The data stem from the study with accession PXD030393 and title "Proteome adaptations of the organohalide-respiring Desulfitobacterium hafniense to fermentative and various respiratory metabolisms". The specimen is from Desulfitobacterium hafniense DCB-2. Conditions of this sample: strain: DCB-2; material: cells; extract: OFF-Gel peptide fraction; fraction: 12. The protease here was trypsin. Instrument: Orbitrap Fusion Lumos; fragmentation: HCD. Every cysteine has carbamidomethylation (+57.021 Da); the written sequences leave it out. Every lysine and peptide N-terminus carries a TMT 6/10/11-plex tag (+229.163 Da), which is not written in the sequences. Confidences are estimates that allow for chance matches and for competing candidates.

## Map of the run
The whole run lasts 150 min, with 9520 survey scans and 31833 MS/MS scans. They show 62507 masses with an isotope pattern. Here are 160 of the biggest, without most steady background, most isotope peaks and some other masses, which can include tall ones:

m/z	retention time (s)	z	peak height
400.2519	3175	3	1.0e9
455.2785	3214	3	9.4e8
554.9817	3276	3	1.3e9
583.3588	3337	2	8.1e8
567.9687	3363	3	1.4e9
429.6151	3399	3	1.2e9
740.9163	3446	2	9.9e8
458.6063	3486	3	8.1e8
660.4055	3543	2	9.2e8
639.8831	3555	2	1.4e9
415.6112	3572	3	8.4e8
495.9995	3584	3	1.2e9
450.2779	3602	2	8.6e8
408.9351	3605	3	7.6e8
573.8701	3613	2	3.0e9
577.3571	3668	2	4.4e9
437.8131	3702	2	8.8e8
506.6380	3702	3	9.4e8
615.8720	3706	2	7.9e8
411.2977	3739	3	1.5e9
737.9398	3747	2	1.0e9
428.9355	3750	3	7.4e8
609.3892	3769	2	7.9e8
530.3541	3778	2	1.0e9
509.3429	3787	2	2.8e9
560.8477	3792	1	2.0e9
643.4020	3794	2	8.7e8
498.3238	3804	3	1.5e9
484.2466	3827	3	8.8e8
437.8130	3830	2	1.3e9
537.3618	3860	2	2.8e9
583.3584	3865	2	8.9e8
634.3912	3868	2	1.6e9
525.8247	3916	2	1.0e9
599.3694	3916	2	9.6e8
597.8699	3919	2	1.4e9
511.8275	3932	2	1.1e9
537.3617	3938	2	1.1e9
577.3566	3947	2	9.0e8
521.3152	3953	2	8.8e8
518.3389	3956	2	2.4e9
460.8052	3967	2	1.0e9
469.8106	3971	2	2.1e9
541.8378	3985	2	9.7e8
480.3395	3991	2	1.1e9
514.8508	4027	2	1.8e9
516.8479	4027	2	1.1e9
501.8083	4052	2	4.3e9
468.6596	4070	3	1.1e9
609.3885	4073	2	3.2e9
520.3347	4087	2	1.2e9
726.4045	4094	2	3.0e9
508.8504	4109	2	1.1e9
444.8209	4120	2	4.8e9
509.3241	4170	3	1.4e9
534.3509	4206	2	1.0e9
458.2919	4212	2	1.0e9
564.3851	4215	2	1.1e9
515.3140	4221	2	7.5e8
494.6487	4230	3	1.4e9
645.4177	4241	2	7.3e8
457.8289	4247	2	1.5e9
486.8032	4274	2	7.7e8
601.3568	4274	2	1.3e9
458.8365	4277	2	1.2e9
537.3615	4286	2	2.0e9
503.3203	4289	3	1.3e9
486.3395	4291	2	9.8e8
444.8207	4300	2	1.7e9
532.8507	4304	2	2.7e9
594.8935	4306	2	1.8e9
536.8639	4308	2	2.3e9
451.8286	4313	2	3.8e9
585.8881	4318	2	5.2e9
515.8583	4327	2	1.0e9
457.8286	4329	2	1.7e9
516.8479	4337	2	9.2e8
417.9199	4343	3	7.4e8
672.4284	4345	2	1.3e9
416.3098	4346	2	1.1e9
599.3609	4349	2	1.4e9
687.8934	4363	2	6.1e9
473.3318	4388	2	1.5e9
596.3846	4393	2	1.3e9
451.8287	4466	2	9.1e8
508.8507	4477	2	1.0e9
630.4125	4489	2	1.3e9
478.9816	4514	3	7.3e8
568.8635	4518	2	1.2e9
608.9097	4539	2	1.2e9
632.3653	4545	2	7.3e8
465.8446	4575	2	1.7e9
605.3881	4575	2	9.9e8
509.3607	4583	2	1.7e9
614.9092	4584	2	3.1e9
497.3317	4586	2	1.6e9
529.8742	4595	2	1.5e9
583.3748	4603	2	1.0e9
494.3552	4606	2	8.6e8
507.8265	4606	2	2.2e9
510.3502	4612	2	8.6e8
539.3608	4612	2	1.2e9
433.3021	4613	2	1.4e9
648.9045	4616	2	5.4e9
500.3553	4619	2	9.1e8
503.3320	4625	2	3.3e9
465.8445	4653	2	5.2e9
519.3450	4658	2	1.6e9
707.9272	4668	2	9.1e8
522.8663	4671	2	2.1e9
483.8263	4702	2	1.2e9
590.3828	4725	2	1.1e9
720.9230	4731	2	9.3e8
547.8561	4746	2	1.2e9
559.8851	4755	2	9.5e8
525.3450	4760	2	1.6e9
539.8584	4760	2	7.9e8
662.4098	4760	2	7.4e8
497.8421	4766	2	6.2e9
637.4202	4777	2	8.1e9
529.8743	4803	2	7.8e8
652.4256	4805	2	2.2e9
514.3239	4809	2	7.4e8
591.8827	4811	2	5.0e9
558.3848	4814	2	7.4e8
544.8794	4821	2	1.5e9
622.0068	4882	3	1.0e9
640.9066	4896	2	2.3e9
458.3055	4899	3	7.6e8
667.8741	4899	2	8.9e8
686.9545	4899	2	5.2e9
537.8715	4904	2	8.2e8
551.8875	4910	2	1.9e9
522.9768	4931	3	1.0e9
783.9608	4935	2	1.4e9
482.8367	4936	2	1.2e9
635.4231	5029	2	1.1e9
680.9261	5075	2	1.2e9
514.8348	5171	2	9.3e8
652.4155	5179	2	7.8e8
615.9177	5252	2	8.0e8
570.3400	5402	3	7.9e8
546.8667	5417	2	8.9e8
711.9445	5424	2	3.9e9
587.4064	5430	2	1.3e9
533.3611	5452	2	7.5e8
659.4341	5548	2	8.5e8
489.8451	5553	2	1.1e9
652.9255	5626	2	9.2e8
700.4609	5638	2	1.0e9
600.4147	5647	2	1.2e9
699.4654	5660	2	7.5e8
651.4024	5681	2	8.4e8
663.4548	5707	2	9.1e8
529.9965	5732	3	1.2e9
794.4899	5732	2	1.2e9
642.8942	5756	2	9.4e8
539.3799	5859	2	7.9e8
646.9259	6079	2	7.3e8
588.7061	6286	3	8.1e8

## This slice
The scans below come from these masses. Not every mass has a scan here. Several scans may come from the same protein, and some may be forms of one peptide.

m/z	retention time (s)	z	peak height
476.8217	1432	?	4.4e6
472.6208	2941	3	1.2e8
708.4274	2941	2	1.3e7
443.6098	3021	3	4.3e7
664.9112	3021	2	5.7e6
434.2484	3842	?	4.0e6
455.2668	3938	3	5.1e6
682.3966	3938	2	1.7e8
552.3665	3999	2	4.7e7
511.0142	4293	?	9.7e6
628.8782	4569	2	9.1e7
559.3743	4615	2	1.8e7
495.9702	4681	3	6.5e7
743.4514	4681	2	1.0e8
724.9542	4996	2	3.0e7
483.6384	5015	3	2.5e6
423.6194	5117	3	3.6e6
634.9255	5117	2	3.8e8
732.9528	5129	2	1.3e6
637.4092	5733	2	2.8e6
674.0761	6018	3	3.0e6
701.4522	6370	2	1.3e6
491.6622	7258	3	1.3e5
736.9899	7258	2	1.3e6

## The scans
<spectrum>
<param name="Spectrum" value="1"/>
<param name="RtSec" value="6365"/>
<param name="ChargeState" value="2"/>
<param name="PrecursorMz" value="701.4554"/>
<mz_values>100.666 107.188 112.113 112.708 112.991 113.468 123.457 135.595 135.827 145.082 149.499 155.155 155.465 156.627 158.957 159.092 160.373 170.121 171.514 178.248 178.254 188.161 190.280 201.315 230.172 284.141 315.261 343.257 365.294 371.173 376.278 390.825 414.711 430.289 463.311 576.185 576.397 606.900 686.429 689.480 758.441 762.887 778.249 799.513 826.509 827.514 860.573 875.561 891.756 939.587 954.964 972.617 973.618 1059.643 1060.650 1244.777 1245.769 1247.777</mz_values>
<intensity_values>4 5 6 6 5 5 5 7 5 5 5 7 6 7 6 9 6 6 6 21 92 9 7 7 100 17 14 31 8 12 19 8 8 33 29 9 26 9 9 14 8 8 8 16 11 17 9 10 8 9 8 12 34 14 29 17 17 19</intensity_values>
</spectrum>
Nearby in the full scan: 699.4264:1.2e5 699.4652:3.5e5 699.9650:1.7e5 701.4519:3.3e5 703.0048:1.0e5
Peak identities: y1 at 376.278; y2 at 463.311; y3 at 576.397; y4 at 689.480; y5 at 875.561; y6 at 972.617; y7 at 1059.643; b1 at 343.257; b2 at 430.289; b5 at 826.509; b6 at 939.587; a1 at 315.261; int(SPW) at 371.173; imm W at 159.092; intact tag at 230.172
Match: LSPWLISK
Match probability: 95%
Next best: nothing close
From: DUF445 domain-containing protein (Dhaf_4524, B8FWM7)

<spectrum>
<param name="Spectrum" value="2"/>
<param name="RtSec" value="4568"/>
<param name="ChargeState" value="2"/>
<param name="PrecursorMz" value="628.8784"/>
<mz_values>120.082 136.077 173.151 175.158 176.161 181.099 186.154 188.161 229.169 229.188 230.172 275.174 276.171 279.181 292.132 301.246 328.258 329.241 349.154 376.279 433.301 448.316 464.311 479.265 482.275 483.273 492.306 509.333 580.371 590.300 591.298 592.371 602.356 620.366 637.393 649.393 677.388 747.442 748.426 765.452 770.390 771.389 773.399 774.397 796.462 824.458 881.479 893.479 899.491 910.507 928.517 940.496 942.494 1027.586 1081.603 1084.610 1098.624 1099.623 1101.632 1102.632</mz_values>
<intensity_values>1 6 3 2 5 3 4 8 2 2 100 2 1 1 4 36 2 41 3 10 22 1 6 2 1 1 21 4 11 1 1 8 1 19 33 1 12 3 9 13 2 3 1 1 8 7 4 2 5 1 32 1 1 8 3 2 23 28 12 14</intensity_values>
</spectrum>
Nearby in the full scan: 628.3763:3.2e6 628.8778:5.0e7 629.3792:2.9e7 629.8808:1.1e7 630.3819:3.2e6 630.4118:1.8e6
Peak identities: y1 at 376.279; y2 at 433.301; y3 at 580.371; y4 at 637.393; y5 at 765.452; y6 at 928.517; b1 at 329.241; b2 at 492.306; b3 at 620.366; b4 at 677.388; b5 at 824.458; b6 at 881.479; y5-NH3 at 748.426; b3-H2O at 602.356; a1 at 301.246; a2 at 464.311; a3 at 592.371; a4 at 649.393; a5 at 796.462; int(YQ) at 292.132; int(YQG) at 349.154; imm F at 120.082; imm Y at 136.077; intact tag at 230.172
Match: VYQGFGK
Match probability: 99%
Next best: nothing close
From: Aconitate hydratase domain protein (Dhaf_1133, B8FZW9)

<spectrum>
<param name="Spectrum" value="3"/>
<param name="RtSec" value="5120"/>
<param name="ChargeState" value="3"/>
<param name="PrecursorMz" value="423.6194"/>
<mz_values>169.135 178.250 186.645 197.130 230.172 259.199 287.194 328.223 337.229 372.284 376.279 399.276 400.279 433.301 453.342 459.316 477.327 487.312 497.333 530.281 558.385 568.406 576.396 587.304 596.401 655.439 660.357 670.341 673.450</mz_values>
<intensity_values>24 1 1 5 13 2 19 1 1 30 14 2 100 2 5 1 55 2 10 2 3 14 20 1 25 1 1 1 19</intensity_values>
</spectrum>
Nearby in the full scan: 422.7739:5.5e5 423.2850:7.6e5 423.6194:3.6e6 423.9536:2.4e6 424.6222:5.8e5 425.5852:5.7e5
Peak identities: y1 at 376.279; y2 at 477.327; y3 at 576.396; y4 at 673.450; y4 2+ at 337.229; b1 at 287.194; b2 at 400.279; b3 at 497.333; b4 at 596.401; y2-H2O at 459.316; y3-H2O at 558.385; y4-H2O at 655.439; y4-H2O 2+ at 328.223; a1 at 259.199; a2 at 372.284; a4 at 568.406; int(PV-CO) at 169.135; int(PV) at 197.130; intact tag at 230.172
Match: GIPVPVTK
Match probability: 99%
Next best: nothing close
From: Argininosuccinate synthase (argG, B8FWX2)

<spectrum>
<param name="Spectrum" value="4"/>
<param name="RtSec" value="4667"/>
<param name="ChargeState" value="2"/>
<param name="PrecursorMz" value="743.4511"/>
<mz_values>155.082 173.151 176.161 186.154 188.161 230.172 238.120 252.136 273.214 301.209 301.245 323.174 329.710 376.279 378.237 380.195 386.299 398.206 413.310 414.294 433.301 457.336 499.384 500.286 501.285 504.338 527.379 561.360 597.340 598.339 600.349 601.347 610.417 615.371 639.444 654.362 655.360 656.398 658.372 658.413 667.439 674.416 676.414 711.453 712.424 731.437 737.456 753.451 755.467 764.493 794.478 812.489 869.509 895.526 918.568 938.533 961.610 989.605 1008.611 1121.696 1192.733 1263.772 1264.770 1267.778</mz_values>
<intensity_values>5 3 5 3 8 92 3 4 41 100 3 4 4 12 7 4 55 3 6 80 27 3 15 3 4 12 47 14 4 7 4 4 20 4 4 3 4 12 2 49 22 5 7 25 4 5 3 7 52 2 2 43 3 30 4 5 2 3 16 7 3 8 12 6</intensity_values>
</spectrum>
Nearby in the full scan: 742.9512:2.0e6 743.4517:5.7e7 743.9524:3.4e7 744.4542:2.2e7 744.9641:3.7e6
Peak identities: y1 at 376.279; y2 at 433.301; y3 at 504.338; y4 at 561.360; y5 at 658.413; y5 2+ at 329.710; y6 at 755.467; y6 2+ at 378.237; y7 at 812.489; b1 at 301.209; b2 at 414.294; b3 at 527.379; b4 at 674.416; b5 at 731.437; y8-CH4SO at 895.526; y9-CH4SO at 1008.611; y10-CH4SO at 1121.696; b4-CH4SO at 610.417; b5-CH4SO at 667.439; b6-CH4SO at 764.493; b8-CH4SO at 918.568; b9-CH4SO at 989.605; a1 at 273.214; a2 at 386.299; a3 at 499.384; parent-CH4SO 2+ at 711.453; int(GP) at 155.082; int(GPP) at 252.136; int(PPGA) at 323.174; int(PPGAG) at 380.195; intact tag at 230.172
Match: AILM[+15.9949]GPPGAGK
Match probability: 99%
Next best: nothing close
From: Adenylate kinase (adk, B8G1Y7)

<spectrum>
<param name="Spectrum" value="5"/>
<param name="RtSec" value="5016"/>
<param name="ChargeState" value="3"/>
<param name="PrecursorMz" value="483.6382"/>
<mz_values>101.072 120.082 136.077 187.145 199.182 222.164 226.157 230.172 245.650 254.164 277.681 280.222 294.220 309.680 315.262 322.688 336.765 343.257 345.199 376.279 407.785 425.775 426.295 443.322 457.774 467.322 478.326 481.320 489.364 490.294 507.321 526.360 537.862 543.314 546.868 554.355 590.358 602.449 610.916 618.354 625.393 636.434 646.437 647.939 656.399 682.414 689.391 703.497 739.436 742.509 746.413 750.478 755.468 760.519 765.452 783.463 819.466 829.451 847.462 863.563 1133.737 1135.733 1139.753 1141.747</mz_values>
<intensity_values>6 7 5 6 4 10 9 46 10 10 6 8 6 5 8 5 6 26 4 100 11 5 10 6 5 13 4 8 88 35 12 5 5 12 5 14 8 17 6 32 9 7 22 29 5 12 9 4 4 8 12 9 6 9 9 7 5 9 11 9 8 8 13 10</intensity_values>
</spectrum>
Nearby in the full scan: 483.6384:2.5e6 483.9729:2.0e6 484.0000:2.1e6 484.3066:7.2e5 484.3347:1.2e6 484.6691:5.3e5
Peak identities: y1 at 376.279; y2 at 489.364; y3 at 602.449; y4 at 703.497; y5 at 760.519; b1 at 343.257; b2 at 490.294; b3 at 618.354; b4 at 689.391; b5 at 746.413; b6 at 847.462; y5-H2O at 742.509; b2-CH4SO at 426.295; b3-CH4SO at 554.355; b4-CH4SO at 625.393; b5-CH4SO at 682.414; b6-CH4SO at 783.463; b6-H2O at 829.451; a1 at 315.262; a3 at 590.358; a6 at 819.466; imm Q at 101.072; intact tag at 230.172
Match: LM[+15.9949]QAGTLIK
Match probability: 99%
Next best: nothing close
From: Aconitate hydratase domain protein (Dhaf_1133, B8FZW9)

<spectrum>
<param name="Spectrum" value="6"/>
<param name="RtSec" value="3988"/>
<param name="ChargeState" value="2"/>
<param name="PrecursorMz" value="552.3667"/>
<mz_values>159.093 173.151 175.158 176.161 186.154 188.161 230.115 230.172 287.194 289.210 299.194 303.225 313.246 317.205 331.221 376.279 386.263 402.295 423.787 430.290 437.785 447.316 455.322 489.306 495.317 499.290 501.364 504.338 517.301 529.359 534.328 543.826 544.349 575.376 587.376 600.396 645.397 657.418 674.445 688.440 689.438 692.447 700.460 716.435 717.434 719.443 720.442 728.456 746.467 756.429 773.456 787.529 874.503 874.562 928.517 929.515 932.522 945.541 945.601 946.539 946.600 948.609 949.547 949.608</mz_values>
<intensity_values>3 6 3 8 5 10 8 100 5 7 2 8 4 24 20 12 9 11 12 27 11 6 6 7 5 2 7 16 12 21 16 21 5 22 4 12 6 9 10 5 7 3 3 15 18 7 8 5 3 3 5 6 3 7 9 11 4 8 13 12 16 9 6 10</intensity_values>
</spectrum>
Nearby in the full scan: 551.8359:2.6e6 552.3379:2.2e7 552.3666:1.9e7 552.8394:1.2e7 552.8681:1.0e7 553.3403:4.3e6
Peak identities: y1 at 376.279; y2 at 447.316; y3 at 504.338; y4 at 575.376; y5 at 674.445; y6 at 787.529; b1 at 317.205; b2 at 430.290; b3 at 529.359; b4 at 600.396; b5 at 657.418; b6 at 728.456; a1 at 289.210; a2 at 402.295; a3 at 501.364; a6 at 700.460; intact tag at 230.172
Match: SLVAGAK
Match probability: 99%
Next best: nothing close
From: Aconitate hydratase domain protein (Dhaf_1133, B8FZW9)

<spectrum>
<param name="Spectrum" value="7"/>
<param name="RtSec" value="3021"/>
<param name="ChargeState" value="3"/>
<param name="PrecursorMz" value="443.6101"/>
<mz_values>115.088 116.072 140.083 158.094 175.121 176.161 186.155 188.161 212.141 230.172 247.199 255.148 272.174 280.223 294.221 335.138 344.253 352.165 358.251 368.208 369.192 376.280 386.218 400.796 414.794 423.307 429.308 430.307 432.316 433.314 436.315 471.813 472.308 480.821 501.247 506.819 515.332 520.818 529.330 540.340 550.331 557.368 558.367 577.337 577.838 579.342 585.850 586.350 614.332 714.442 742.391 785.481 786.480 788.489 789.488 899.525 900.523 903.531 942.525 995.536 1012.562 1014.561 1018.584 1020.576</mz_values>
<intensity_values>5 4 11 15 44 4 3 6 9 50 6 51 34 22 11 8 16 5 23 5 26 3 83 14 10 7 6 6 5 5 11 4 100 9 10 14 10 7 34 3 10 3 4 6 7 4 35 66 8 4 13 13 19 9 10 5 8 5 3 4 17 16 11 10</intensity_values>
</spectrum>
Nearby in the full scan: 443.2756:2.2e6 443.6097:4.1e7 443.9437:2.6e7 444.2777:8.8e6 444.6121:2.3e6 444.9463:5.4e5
Peak identities: y1 at 175.121; y2 at 272.174; y3 at 386.218; y4 at 501.247; y5 at 614.332; y6 at 742.391; b1 2+ at 294.221; b2 2+ at 358.251; b3 2+ at 414.794; b4 2+ at 472.308; b5 2+ at 529.330; y1-NH3 at 158.094; y2-NH3 at 255.148; y3-H2O at 368.208; y3-NH3 at 369.192; b5-NH3 2+ at 520.818; intact tag at 230.172
Match: KQLDNPR
Match probability: 99%
Next best: nothing close
From: Aconitate hydratase domain protein (Dhaf_1133, B8FZW9)

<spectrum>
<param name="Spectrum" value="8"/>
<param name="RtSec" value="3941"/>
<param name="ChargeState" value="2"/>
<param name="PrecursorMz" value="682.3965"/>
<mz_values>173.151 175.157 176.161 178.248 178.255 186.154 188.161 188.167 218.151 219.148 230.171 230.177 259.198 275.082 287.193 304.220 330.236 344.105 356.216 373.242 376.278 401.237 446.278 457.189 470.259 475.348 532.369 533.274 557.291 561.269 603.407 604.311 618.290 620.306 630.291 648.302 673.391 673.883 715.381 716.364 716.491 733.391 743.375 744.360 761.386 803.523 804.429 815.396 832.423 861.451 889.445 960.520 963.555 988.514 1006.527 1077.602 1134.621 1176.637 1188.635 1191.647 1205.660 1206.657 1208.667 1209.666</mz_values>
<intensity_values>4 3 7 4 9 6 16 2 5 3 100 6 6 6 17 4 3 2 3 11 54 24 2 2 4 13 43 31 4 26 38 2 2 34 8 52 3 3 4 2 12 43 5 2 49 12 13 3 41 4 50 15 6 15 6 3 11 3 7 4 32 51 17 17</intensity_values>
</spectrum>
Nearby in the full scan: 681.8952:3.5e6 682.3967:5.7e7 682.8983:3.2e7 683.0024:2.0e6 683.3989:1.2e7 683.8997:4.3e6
Peak identities: y1 at 376.278; y2 at 475.348; y3 at 532.369; y4 at 603.407; y5 at 716.491; y6 at 803.523; y7 at 963.555; y8 at 1077.602; b1 at 287.193; b2 at 401.237; b3 at 561.269; b4 at 648.302; b5 at 761.386; b6 at 832.423; b7 at 889.445; b8 at 988.514; b4-H2O at 630.291; b5-H2O at 743.375; b5-NH3 at 744.360; b6-NH3 at 815.396; a1 at 259.198; a2 at 373.242; a3 at 533.274; a4 at 620.306; a5 at 733.391; a6 at 804.429; a7 at 861.451; a8 at 960.520; parent-H2O 2+ at 673.391; parent-NH3 2+ at 673.883; int(NC) at 275.082; intact tag at 230.171
Match: GNCSLAGVK
Match probability: 99%
Next best: nothing close
From: Argininosuccinate synthase (argG, B8FWX2)

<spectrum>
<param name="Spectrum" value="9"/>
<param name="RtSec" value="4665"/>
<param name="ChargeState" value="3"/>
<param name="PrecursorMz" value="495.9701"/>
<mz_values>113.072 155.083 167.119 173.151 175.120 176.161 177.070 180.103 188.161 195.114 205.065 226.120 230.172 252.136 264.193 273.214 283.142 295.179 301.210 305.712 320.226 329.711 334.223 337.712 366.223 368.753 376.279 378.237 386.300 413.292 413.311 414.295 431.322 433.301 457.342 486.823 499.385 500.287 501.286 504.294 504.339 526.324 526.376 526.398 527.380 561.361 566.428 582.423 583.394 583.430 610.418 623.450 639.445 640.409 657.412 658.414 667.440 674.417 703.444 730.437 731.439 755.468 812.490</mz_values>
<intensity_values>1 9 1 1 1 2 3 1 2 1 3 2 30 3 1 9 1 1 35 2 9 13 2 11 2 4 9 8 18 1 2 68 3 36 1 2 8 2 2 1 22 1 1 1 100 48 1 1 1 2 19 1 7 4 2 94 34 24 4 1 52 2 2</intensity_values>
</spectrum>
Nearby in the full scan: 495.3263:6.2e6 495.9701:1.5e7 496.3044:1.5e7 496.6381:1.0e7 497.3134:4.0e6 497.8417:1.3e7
The same neutral mass as scan 4, at another charge and at about the same time. The peaks in common include that scan's y2, y3, y4, y5, y5 2+, y6, y6 2+ and y7.
Peak identities: y1 at 376.279; y2 at 433.301; y3 at 504.339; y4 at 561.361; y5 at 658.414; y5 2+ at 329.711; y6 at 755.468; y6 2+ at 378.237; y7 at 812.490; b1 at 301.210; b2 at 414.295; b3 at 527.380; b4 at 674.417; b5 at 731.439; b4-CH4SO at 610.418; b5-CH4SO at 667.440; a1 at 273.214; a2 at 386.300; a3 at 499.385; a5 at 703.444; int(GP) at 155.083; int(PP-CO) at 167.119; int(M[+15.9949]G-CO) at 177.070; int(PP) at 195.114; int(M[+15.9949]G) at 205.065; int(PGA) at 226.120; int(GPP) at 252.136; int(PGAG) at 283.142; intact tag at 230.172
Match: AILM[+15.9949]GPPGAGK
Match probability: 99%
Next best: nothing close
From: Adenylate kinase (adk, B8G1Y7)

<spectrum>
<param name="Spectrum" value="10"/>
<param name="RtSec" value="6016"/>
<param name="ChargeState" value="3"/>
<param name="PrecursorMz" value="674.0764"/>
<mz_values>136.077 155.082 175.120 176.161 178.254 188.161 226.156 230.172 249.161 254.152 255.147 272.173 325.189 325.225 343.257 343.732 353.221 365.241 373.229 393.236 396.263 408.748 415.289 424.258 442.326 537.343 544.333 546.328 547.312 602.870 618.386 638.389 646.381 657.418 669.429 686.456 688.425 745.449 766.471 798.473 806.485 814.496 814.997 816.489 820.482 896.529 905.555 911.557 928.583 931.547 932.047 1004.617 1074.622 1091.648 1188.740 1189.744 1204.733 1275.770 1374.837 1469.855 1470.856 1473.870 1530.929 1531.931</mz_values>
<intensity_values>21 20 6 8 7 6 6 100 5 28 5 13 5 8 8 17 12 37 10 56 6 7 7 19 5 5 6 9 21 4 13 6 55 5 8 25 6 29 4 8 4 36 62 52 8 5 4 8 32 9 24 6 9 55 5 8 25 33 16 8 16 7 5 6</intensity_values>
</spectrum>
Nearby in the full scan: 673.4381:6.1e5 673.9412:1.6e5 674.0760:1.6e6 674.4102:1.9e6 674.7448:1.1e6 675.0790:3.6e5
Peak identities: y1 at 175.120; y2 at 272.173; y4 at 686.456; y4 2+ at 343.732; y6 at 928.583; y7 at 1091.648; y7 2+ at 546.328; y8 at 1204.733; y8 2+ at 602.870; y9 at 1275.770; y9 2+ at 638.389; y10 at 1374.837; y12 at 1530.929; y13 2+ at 814.496; b1 at 393.236; b3 at 547.312; b4 at 646.381; b5 at 745.449; b6 at 816.489; y2-NH3 at 255.147; y4-NH3 at 669.429; b6-H2O at 798.473; b7-H2O at 911.557; b8-H2O at 1074.622; a1 at 365.241; a4 at 618.386; int(PG) at 155.082; int(PGV) at 254.152; int(PGVV) at 353.221; int(GK) at 415.289; int(PGVVA) at 424.258; int(PGVVAI) at 537.343; int(EGK) at 544.333; int(LEGK) at 657.418; imm Y at 136.077; intact tag at 230.172; y13 2+ isotope at 814.997; y12 isotope at 1531.931
Match: YPGVVAIYLEGKPR
Match probability: 99%
Next best: nothing close
From: Aconitate hydratase domain protein (Dhaf_1133, B8FZW9)

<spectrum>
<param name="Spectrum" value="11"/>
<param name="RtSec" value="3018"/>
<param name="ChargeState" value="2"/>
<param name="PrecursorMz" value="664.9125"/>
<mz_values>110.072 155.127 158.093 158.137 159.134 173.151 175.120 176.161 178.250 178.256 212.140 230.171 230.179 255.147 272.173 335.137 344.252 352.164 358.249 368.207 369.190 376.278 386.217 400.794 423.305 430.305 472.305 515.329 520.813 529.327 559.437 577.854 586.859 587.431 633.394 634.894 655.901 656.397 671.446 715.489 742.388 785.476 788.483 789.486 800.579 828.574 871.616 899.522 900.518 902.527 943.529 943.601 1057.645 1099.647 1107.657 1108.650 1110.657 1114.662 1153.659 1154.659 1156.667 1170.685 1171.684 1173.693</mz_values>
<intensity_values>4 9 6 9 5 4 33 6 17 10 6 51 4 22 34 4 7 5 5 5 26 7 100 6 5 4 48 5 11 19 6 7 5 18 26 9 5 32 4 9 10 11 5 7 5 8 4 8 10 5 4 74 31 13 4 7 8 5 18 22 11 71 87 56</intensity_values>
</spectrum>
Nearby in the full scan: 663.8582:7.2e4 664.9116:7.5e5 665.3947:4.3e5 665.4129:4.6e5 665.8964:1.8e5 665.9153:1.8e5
Same neutral mass as scan 7, in a different charge state and at about the same time. Recurring here: that scan's b4 2+, b5 2+, y1, y2, y3 and y6.
Peak identities: y1 at 175.120; y2 at 272.173; y3 at 386.217; y6 at 742.388; b1 at 587.431; b2 at 715.489; b3 at 828.574; b4 at 943.601; b4 2+ at 472.305; b5 at 1057.645; b5 2+ at 529.327; b6 2+ at 577.854; y1-NH3 at 158.093; y2-NH3 at 255.147; y3-H2O at 368.207; y3-NH3 at 369.190; b5-NH3 2+ at 520.813; a1 at 559.437; a3 at 800.579; parent-H2O 2+ at 655.901; parent-NH3 2+ at 656.397; intact tag at 230.171
Match: KQLDNPR
Match probability: 99%
Next best: nothing close
From: Aconitate hydratase domain protein (Dhaf_1133, B8FZW9)

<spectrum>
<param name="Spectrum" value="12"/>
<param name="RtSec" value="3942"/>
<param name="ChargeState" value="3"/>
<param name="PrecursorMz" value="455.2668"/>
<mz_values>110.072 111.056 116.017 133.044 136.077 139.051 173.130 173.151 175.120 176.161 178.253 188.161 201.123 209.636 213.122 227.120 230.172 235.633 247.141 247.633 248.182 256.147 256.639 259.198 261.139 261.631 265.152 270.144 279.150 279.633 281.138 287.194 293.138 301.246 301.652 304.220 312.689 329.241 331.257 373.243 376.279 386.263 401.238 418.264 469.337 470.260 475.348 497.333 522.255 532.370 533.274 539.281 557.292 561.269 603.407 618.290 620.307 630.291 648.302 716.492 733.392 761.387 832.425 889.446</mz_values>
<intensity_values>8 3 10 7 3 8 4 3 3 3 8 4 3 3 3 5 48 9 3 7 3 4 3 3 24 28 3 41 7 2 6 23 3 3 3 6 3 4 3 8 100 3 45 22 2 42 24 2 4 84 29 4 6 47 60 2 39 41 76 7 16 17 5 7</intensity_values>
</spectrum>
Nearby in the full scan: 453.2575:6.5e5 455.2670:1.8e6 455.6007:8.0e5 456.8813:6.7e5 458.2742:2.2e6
Same neutral mass as scan 8, at another charge and at about the same time. Shared peaks include that scan's b5, b6, b7, y1, y2, y3, y4 and y5.
Peak identities: y1 at 376.279; y2 at 475.348; y3 at 532.370; y4 at 603.407; y5 at 716.492; b1 at 287.194; b2 at 401.238; b3 at 561.269; b4 at 648.302; b5 at 761.387; b6 at 832.425; b7 at 889.446; b4-H2O at 630.291; a1 at 259.198; a2 at 373.243; a3 at 533.274; a4 at 620.307; a5 at 733.392; int(SL-CO) at 173.130; int(SL) at 201.123; imm C(cam) at 133.044; intact tag at 230.172
Match: GNCSLAGVK
Match probability: 99%
Next best: nothing close
From: Argininosuccinate synthase (argG, B8FWX2)

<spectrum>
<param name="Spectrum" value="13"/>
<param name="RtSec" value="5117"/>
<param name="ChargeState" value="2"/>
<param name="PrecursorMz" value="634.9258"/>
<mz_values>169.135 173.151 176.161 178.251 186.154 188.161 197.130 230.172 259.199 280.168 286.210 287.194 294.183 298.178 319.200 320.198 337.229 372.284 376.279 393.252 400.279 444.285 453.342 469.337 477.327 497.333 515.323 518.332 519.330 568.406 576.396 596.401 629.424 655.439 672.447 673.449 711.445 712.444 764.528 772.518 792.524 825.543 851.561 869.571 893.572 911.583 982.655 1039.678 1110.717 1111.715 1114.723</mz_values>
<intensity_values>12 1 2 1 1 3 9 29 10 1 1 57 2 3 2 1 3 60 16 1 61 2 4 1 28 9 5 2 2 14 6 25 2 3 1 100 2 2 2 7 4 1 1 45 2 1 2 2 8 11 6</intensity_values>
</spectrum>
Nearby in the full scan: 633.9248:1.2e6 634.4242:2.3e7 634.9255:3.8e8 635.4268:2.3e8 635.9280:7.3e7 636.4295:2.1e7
The same neutral mass as scan 3, at another charge and at about the same time. The peaks in common include that scan's b2, b3, b4, y1, y2, y3, y4 and y4 2+.
Peak identities: y1 at 376.279; y2 at 477.327; y3 at 576.396; y4 at 673.449; y4 2+ at 337.229; y5 at 772.518; y6 at 869.571; y7 at 982.655; b1 at 287.194; b2 at 400.279; b3 at 497.333; b4 at 596.401; b6 at 792.524; b7 at 893.572; y4-H2O at 655.439; y6-H2O at 851.561; a1 at 259.199; a2 at 372.284; a3 at 469.337; a4 at 568.406; a6 at 764.528; int(PV-CO) at 169.135; int(PV) at 197.130; int(PVT-H2O) at 280.168; int(PVP) at 294.183; int(PVT) at 298.178; int(PVPV) at 393.252; intact tag at 230.172
Match: GIPVPVTK
Match probability: 99%
Next best: nothing close
From: Argininosuccinate synthase (argG, B8FWX2)

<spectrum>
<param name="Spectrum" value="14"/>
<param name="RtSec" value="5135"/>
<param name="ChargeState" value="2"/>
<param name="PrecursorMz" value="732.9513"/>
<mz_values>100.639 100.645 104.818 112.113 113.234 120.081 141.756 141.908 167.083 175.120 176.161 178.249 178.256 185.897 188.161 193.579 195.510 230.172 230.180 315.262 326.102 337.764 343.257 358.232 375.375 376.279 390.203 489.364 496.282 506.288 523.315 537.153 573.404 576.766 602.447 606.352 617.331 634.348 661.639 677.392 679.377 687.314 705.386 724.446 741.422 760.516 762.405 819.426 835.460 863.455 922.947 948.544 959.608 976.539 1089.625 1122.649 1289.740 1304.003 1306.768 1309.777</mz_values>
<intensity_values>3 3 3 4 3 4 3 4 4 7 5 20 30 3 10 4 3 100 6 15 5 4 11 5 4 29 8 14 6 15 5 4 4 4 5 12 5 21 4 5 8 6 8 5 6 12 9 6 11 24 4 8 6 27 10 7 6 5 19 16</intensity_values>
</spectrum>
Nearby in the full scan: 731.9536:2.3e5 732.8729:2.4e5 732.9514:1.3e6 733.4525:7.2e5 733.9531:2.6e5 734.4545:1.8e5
Compared with scan 5, the neutral mass is about 16.00 Da heavier. Recurring here: scan 5's b1, y1, y2, y3 and y5. Shifted by that mass: that scan's b2 to 506.288, b3 to 634.348, b4 to 705.386, b5 to 762.405, b6 to 863.455.
Peak identities: y1 at 376.279; y2 at 489.364; y3 at 602.447; y5 at 760.516; y7 at 959.608; y8 at 1122.649; b1 at 343.257; b2 at 506.288; b3 at 634.348; b4 at 705.386; b5 at 762.405; b6 at 863.455; b7 at 976.539; b8 at 1089.625; a1 at 315.262; a3 at 606.352; a4 at 677.392; a6 at 835.460; a7 at 948.544; intact tag at 230.172
Match: LM[+31.9898]QAGTLIK
Match probability: 90%
Next best: nothing close
From: Aconitate hydratase domain protein (Dhaf_1133, B8FZW9)

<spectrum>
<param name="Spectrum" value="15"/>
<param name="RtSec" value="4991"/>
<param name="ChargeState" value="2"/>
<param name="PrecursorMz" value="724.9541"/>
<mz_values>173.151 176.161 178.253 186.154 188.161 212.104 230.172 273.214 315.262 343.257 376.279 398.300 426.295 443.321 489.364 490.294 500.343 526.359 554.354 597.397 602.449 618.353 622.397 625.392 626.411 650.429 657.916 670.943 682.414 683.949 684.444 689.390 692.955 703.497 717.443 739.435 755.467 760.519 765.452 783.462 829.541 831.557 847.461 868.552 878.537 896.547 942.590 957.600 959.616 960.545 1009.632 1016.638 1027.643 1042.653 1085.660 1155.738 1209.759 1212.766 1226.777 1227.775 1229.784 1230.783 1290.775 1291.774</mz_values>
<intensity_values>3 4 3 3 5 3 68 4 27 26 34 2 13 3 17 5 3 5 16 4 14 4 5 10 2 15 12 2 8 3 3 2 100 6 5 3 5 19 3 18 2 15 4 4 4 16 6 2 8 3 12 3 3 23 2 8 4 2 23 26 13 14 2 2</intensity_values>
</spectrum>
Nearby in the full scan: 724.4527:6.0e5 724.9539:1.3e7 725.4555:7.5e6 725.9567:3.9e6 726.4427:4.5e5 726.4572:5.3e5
Same neutral mass as scan 5, in a different charge state and at about the same time. Recurring here: that scan's b3, b4, b6, y1, y2, y3, y4 and y5.
Peak identities: y1 at 376.279; y2 at 489.364; y3 at 602.449; y4 at 703.497; y5 at 760.519; y6 at 831.557; y7 at 959.616; b1 at 343.257; b2 at 490.294; b3 at 618.353; b4 at 689.390; b6 at 847.461; b7 at 960.545; y7-NH3 at 942.590; y8-CH4SO at 1042.653; b2-CH4SO at 426.295; b3-CH4SO at 554.354; b4-CH4SO at 625.392; b5-CH4SO at 682.414; b6-CH4SO at 783.462; b7-CH4SO at 896.547; b8-CH4SO at 1009.632; a1 at 315.262; parent-CH4SO 2+ at 692.955; intact tag at 230.172
Match: LM[+15.9949]QAGTLIK
Match probability: 99%
Next best: nothing close
From: Aconitate hydratase domain protein (Dhaf_1133, B8FZW9)

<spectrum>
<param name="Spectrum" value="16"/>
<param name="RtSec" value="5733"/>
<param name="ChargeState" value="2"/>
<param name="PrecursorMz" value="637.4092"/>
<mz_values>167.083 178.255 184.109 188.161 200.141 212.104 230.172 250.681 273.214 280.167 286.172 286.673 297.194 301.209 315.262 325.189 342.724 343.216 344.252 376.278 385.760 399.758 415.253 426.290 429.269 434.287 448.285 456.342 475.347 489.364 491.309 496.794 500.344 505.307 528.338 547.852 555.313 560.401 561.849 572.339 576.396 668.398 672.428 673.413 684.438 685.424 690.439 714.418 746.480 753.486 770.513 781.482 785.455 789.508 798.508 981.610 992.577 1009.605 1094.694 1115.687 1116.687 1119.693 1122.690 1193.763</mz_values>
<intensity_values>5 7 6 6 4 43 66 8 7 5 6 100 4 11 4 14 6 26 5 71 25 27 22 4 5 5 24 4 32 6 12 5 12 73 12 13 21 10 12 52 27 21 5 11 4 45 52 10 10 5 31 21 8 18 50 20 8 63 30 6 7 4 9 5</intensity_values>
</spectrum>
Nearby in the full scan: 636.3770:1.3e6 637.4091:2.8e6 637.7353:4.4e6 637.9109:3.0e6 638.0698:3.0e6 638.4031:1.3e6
Peak identities: y1 at 376.278; y2 at 489.364; y3 at 560.401; y4 at 746.480; b1 at 301.209; b2 at 415.253; b3 at 528.338; b4 at 714.418; b5 at 785.455; a1 at 273.214; a3 at 500.344; intact tag at 230.172
Match: ANIWALK
Match probability: 90%
Next best: nothing close
From: Probable 6-oxopurine nucleoside phosphorylase (Dhaf_3766, B8FRM2)
Likely also present: RADLIPNLVNTVK [z=3] - y2 at 475.347; b3 at 572.339; y3 at 576.396; b4 at 685.424; y4 at 690.439; y5 at 789.508; b5 at 798.508; b7 at 1009.605; b8 at 1122.690

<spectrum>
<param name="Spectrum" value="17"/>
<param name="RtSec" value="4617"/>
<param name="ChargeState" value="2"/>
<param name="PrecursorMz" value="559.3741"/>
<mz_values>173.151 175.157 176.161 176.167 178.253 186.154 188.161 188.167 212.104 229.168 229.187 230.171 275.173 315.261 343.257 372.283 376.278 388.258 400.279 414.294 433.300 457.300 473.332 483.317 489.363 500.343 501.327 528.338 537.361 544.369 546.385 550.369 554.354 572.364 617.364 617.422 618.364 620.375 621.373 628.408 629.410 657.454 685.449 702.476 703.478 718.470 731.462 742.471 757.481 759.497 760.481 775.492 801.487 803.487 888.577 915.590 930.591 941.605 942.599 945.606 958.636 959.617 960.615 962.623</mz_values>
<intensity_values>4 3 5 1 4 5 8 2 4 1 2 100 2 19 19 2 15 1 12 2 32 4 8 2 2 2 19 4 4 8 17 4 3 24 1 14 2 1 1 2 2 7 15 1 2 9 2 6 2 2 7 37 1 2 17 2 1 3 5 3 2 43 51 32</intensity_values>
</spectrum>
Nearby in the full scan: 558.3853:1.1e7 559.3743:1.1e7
Peak identities: y1 at 376.278; y2 at 433.300; y3 at 546.385; y4 at 617.422; y5 at 718.470; y6 at 775.492; b1 at 343.257; b2 at 400.279; b3 at 501.327; b4 at 572.364; b5 at 685.449; b6 at 742.471; y6-H2O at 757.481; b3-H2O at 483.317; b4-H2O at 554.354; a1 at 315.261; a2 at 372.283; a3 at 473.332; a4 at 544.369; a5 at 657.454; parent-H2O 2+ at 550.369; intact tag at 230.171
Match: LGTALGK
Match probability: 99%
Next best: nothing close
From: DUF445 domain-containing protein (Dhaf_4524, B8FWM7)

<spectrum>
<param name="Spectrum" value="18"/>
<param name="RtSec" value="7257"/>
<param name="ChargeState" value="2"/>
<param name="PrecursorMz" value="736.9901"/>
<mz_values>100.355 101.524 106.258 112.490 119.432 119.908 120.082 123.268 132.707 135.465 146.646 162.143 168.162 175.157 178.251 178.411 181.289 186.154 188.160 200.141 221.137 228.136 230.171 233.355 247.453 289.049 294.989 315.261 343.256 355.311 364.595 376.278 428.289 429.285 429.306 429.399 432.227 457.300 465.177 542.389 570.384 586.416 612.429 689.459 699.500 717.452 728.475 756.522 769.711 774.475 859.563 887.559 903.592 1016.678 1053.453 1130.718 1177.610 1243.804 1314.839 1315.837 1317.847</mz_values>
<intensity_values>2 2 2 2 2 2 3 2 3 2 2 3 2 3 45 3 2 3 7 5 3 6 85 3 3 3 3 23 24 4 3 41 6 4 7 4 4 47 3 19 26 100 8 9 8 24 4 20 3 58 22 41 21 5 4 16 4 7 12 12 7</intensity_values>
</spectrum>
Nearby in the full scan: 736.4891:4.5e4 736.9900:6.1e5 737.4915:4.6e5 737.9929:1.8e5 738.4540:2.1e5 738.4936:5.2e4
Peak identities: y1 at 376.278; y3 at 586.416; y4 at 699.500; y5 at 756.522; y6 at 903.592; y7 at 1016.678; y8 at 1130.718; b1 at 343.256; b2 at 457.300; b3 at 570.384; b4 at 717.452; b5 at 774.475; b6 at 887.559; a1 at 315.261; a2 at 429.306; a3 at 542.389; a4 at 689.459; a6 at 859.563; parent-NH3 2+ at 728.475; int(NL-CO) at 200.141; int(NL) at 228.136; int(NLFG) at 432.227; imm F at 120.082; intact tag at 230.171
Match: INLFGLPLK
Match probability: 99%
Next best: nothing close
From: Argininosuccinate synthase (argG, B8FWX2)

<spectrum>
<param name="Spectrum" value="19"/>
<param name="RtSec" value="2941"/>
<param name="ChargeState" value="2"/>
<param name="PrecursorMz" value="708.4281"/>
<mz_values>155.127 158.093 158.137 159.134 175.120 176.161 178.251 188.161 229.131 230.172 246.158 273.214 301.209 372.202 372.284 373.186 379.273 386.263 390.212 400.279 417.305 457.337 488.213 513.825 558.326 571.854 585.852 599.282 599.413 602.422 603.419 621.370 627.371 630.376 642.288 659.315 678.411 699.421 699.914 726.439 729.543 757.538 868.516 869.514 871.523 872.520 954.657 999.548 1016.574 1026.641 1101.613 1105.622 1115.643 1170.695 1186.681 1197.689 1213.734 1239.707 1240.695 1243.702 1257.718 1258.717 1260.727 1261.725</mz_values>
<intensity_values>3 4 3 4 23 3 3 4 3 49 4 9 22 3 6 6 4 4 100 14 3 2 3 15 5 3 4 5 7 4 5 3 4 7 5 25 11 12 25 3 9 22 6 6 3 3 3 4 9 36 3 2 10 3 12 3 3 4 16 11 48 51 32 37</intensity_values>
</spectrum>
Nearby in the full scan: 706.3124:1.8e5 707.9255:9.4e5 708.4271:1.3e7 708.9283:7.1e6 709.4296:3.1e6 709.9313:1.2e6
Peak identities: y1 at 175.120; y2 at 246.158; y4 at 390.212; y7 at 659.315; y8 at 1016.574; y9 at 1115.643; y9 2+ at 558.326; b1 at 301.209; b2 at 400.279; b3 at 757.538; b6 at 1026.641; b6 2+ at 513.825; b8 at 1170.695; b8 2+ at 585.852; b9 2+ at 621.370; y1-NH3 at 158.093; y2-NH3 at 229.131; y4-H2O at 372.202; y4-NH3 at 373.186; y5-NH3 at 488.213; y7-NH3 at 642.288; y8-NH3 at 999.548; a1 at 273.214; a2 at 372.284; a3 at 729.543; parent-H2O 2+ at 699.421; parent-NH3 2+ at 699.914; int(VK) at 457.337; int(KPGD) at 627.371; intact tag at 230.172
Match: AVKPGDGSAR
Match probability: 99%
Next best: nothing close
From: Aconitate hydratase domain protein (Dhaf_1133, B8FZW9)

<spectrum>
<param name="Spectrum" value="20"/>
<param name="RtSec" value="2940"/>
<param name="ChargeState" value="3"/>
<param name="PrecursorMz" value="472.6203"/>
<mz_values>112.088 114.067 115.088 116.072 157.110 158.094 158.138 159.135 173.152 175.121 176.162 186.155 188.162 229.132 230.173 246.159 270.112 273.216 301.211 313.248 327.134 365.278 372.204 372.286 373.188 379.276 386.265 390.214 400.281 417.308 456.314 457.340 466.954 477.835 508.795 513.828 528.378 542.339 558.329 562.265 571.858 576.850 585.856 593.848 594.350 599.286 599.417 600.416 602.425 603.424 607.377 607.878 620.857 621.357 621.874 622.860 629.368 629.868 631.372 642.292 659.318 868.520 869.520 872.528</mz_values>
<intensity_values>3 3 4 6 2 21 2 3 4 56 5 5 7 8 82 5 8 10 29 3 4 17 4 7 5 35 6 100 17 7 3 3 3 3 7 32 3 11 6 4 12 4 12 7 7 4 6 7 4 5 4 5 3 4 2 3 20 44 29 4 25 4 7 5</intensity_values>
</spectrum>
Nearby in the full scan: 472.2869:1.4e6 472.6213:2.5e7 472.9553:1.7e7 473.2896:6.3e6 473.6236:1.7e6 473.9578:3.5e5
The same neutral mass as scan 19, in a different charge state and at about the same time. The peaks in common include scan 19's b2, b6 2+, b8 2+, y1, y2, y4, y7 and y9 2+.
Peak identities: y1 at 175.121; y2 at 246.159; y4 at 390.214; y6 at 562.265; y7 at 659.318; y8 2+ at 508.795; y9 2+ at 558.329; b1 at 301.211; b2 at 400.281; b3 2+ at 379.276; b5 2+ at 456.314; b6 2+ at 513.828; b7 2+ at 542.339; b8 2+ at 585.856; y1-H2O at 157.110; y1-NH3 at 158.094; y2-NH3 at 229.132; y4-H2O at 372.204; y4-NH3 at 373.188; y7-NH3 at 642.292; b8-H2O 2+ at 576.850; a1 at 273.216; a2 at 372.286; int(PGD) at 270.112; int(PGDG) at 327.134; int(VK) at 457.340; imm R-NH3 at 112.088; intact tag at 230.173
Match: AVKPGDGSAR
Match probability: 99%
Next best: nothing close
From: Aconitate hydratase domain protein (Dhaf_1133, B8FZW9)

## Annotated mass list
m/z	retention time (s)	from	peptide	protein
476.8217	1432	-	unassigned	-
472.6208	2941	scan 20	AVKPGDGSAR	Aconitate hydratase domain protein (B8FZW9)
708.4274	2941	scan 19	AVKPGDGSAR	Aconitate hydratase domain protein (B8FZW9)
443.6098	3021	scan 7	KQLDNPR	Aconitate hydratase domain protein (B8FZW9)
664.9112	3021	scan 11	KQLDNPR	Aconitate hydratase domain protein (B8FZW9)
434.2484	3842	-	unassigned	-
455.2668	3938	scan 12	GNCSLAGVK	argG
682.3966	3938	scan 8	GNCSLAGVK	argG
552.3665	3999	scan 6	SLVAGAK	Aconitate hydratase domain protein (B8FZW9)
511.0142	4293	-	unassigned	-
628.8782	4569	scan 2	VYQGFGK	Aconitate hydratase domain protein (B8FZW9)
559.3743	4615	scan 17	LGTALGK	DUF445 domain-containing protein (B8FWM7)
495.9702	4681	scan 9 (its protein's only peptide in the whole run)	AILM[+15.9949]GPPGAGK	adk (rests on one peptide)
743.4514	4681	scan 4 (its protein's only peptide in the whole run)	AILM[+15.9949]GPPGAGK	adk (rests on one peptide)
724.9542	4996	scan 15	LM[+15.9949]QAGTLIK	Aconitate hydratase domain protein (B8FZW9)
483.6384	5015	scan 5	LM[+15.9949]QAGTLIK	Aconitate hydratase domain protein (B8FZW9)
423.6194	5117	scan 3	GIPVPVTK	argG
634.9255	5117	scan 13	GIPVPVTK	argG
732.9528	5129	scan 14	LM[+31.9898]QAGTLIK	Aconitate hydratase domain protein (B8FZW9)
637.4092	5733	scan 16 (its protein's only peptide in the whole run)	ANIWALK	Probable 6-oxopurine nucleoside phosphorylase (B8FRM2) (rests on one peptide)
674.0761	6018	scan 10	YPGVVAIYLEGKPR	Aconitate hydratase domain protein (B8FZW9)
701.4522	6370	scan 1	LSPWLISK	DUF445 domain-containing protein (B8FWM7)
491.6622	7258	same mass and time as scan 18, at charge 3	INLFGLPLK	argG
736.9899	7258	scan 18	INLFGLPLK	argG

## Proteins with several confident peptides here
- Scans 1 and 17: 2 peptides of DUF445 domain-containing protein (Dhaf_4524, B8FWM7). These scans cover residues 106-113 and 127-133 of its 432 residues.
- Scans 2, 5, 6, 7, 10, 11, 14, 15, 19 and 20: 6 peptides of Aconitate hydratase domain protein (Dhaf_1133, B8FZW9). These scans cover residues 200-213, 349-355, 428-436, 524-530, 618-624 and 665-674 of its 783 residues.
- Scans 3, 8, 12, 13 and 18: 3 peptides of Argininosuccinate synthase (argG, B8FWX2). These scans cover residues 162-169, 345-353 and 381-389 of its 401 residues.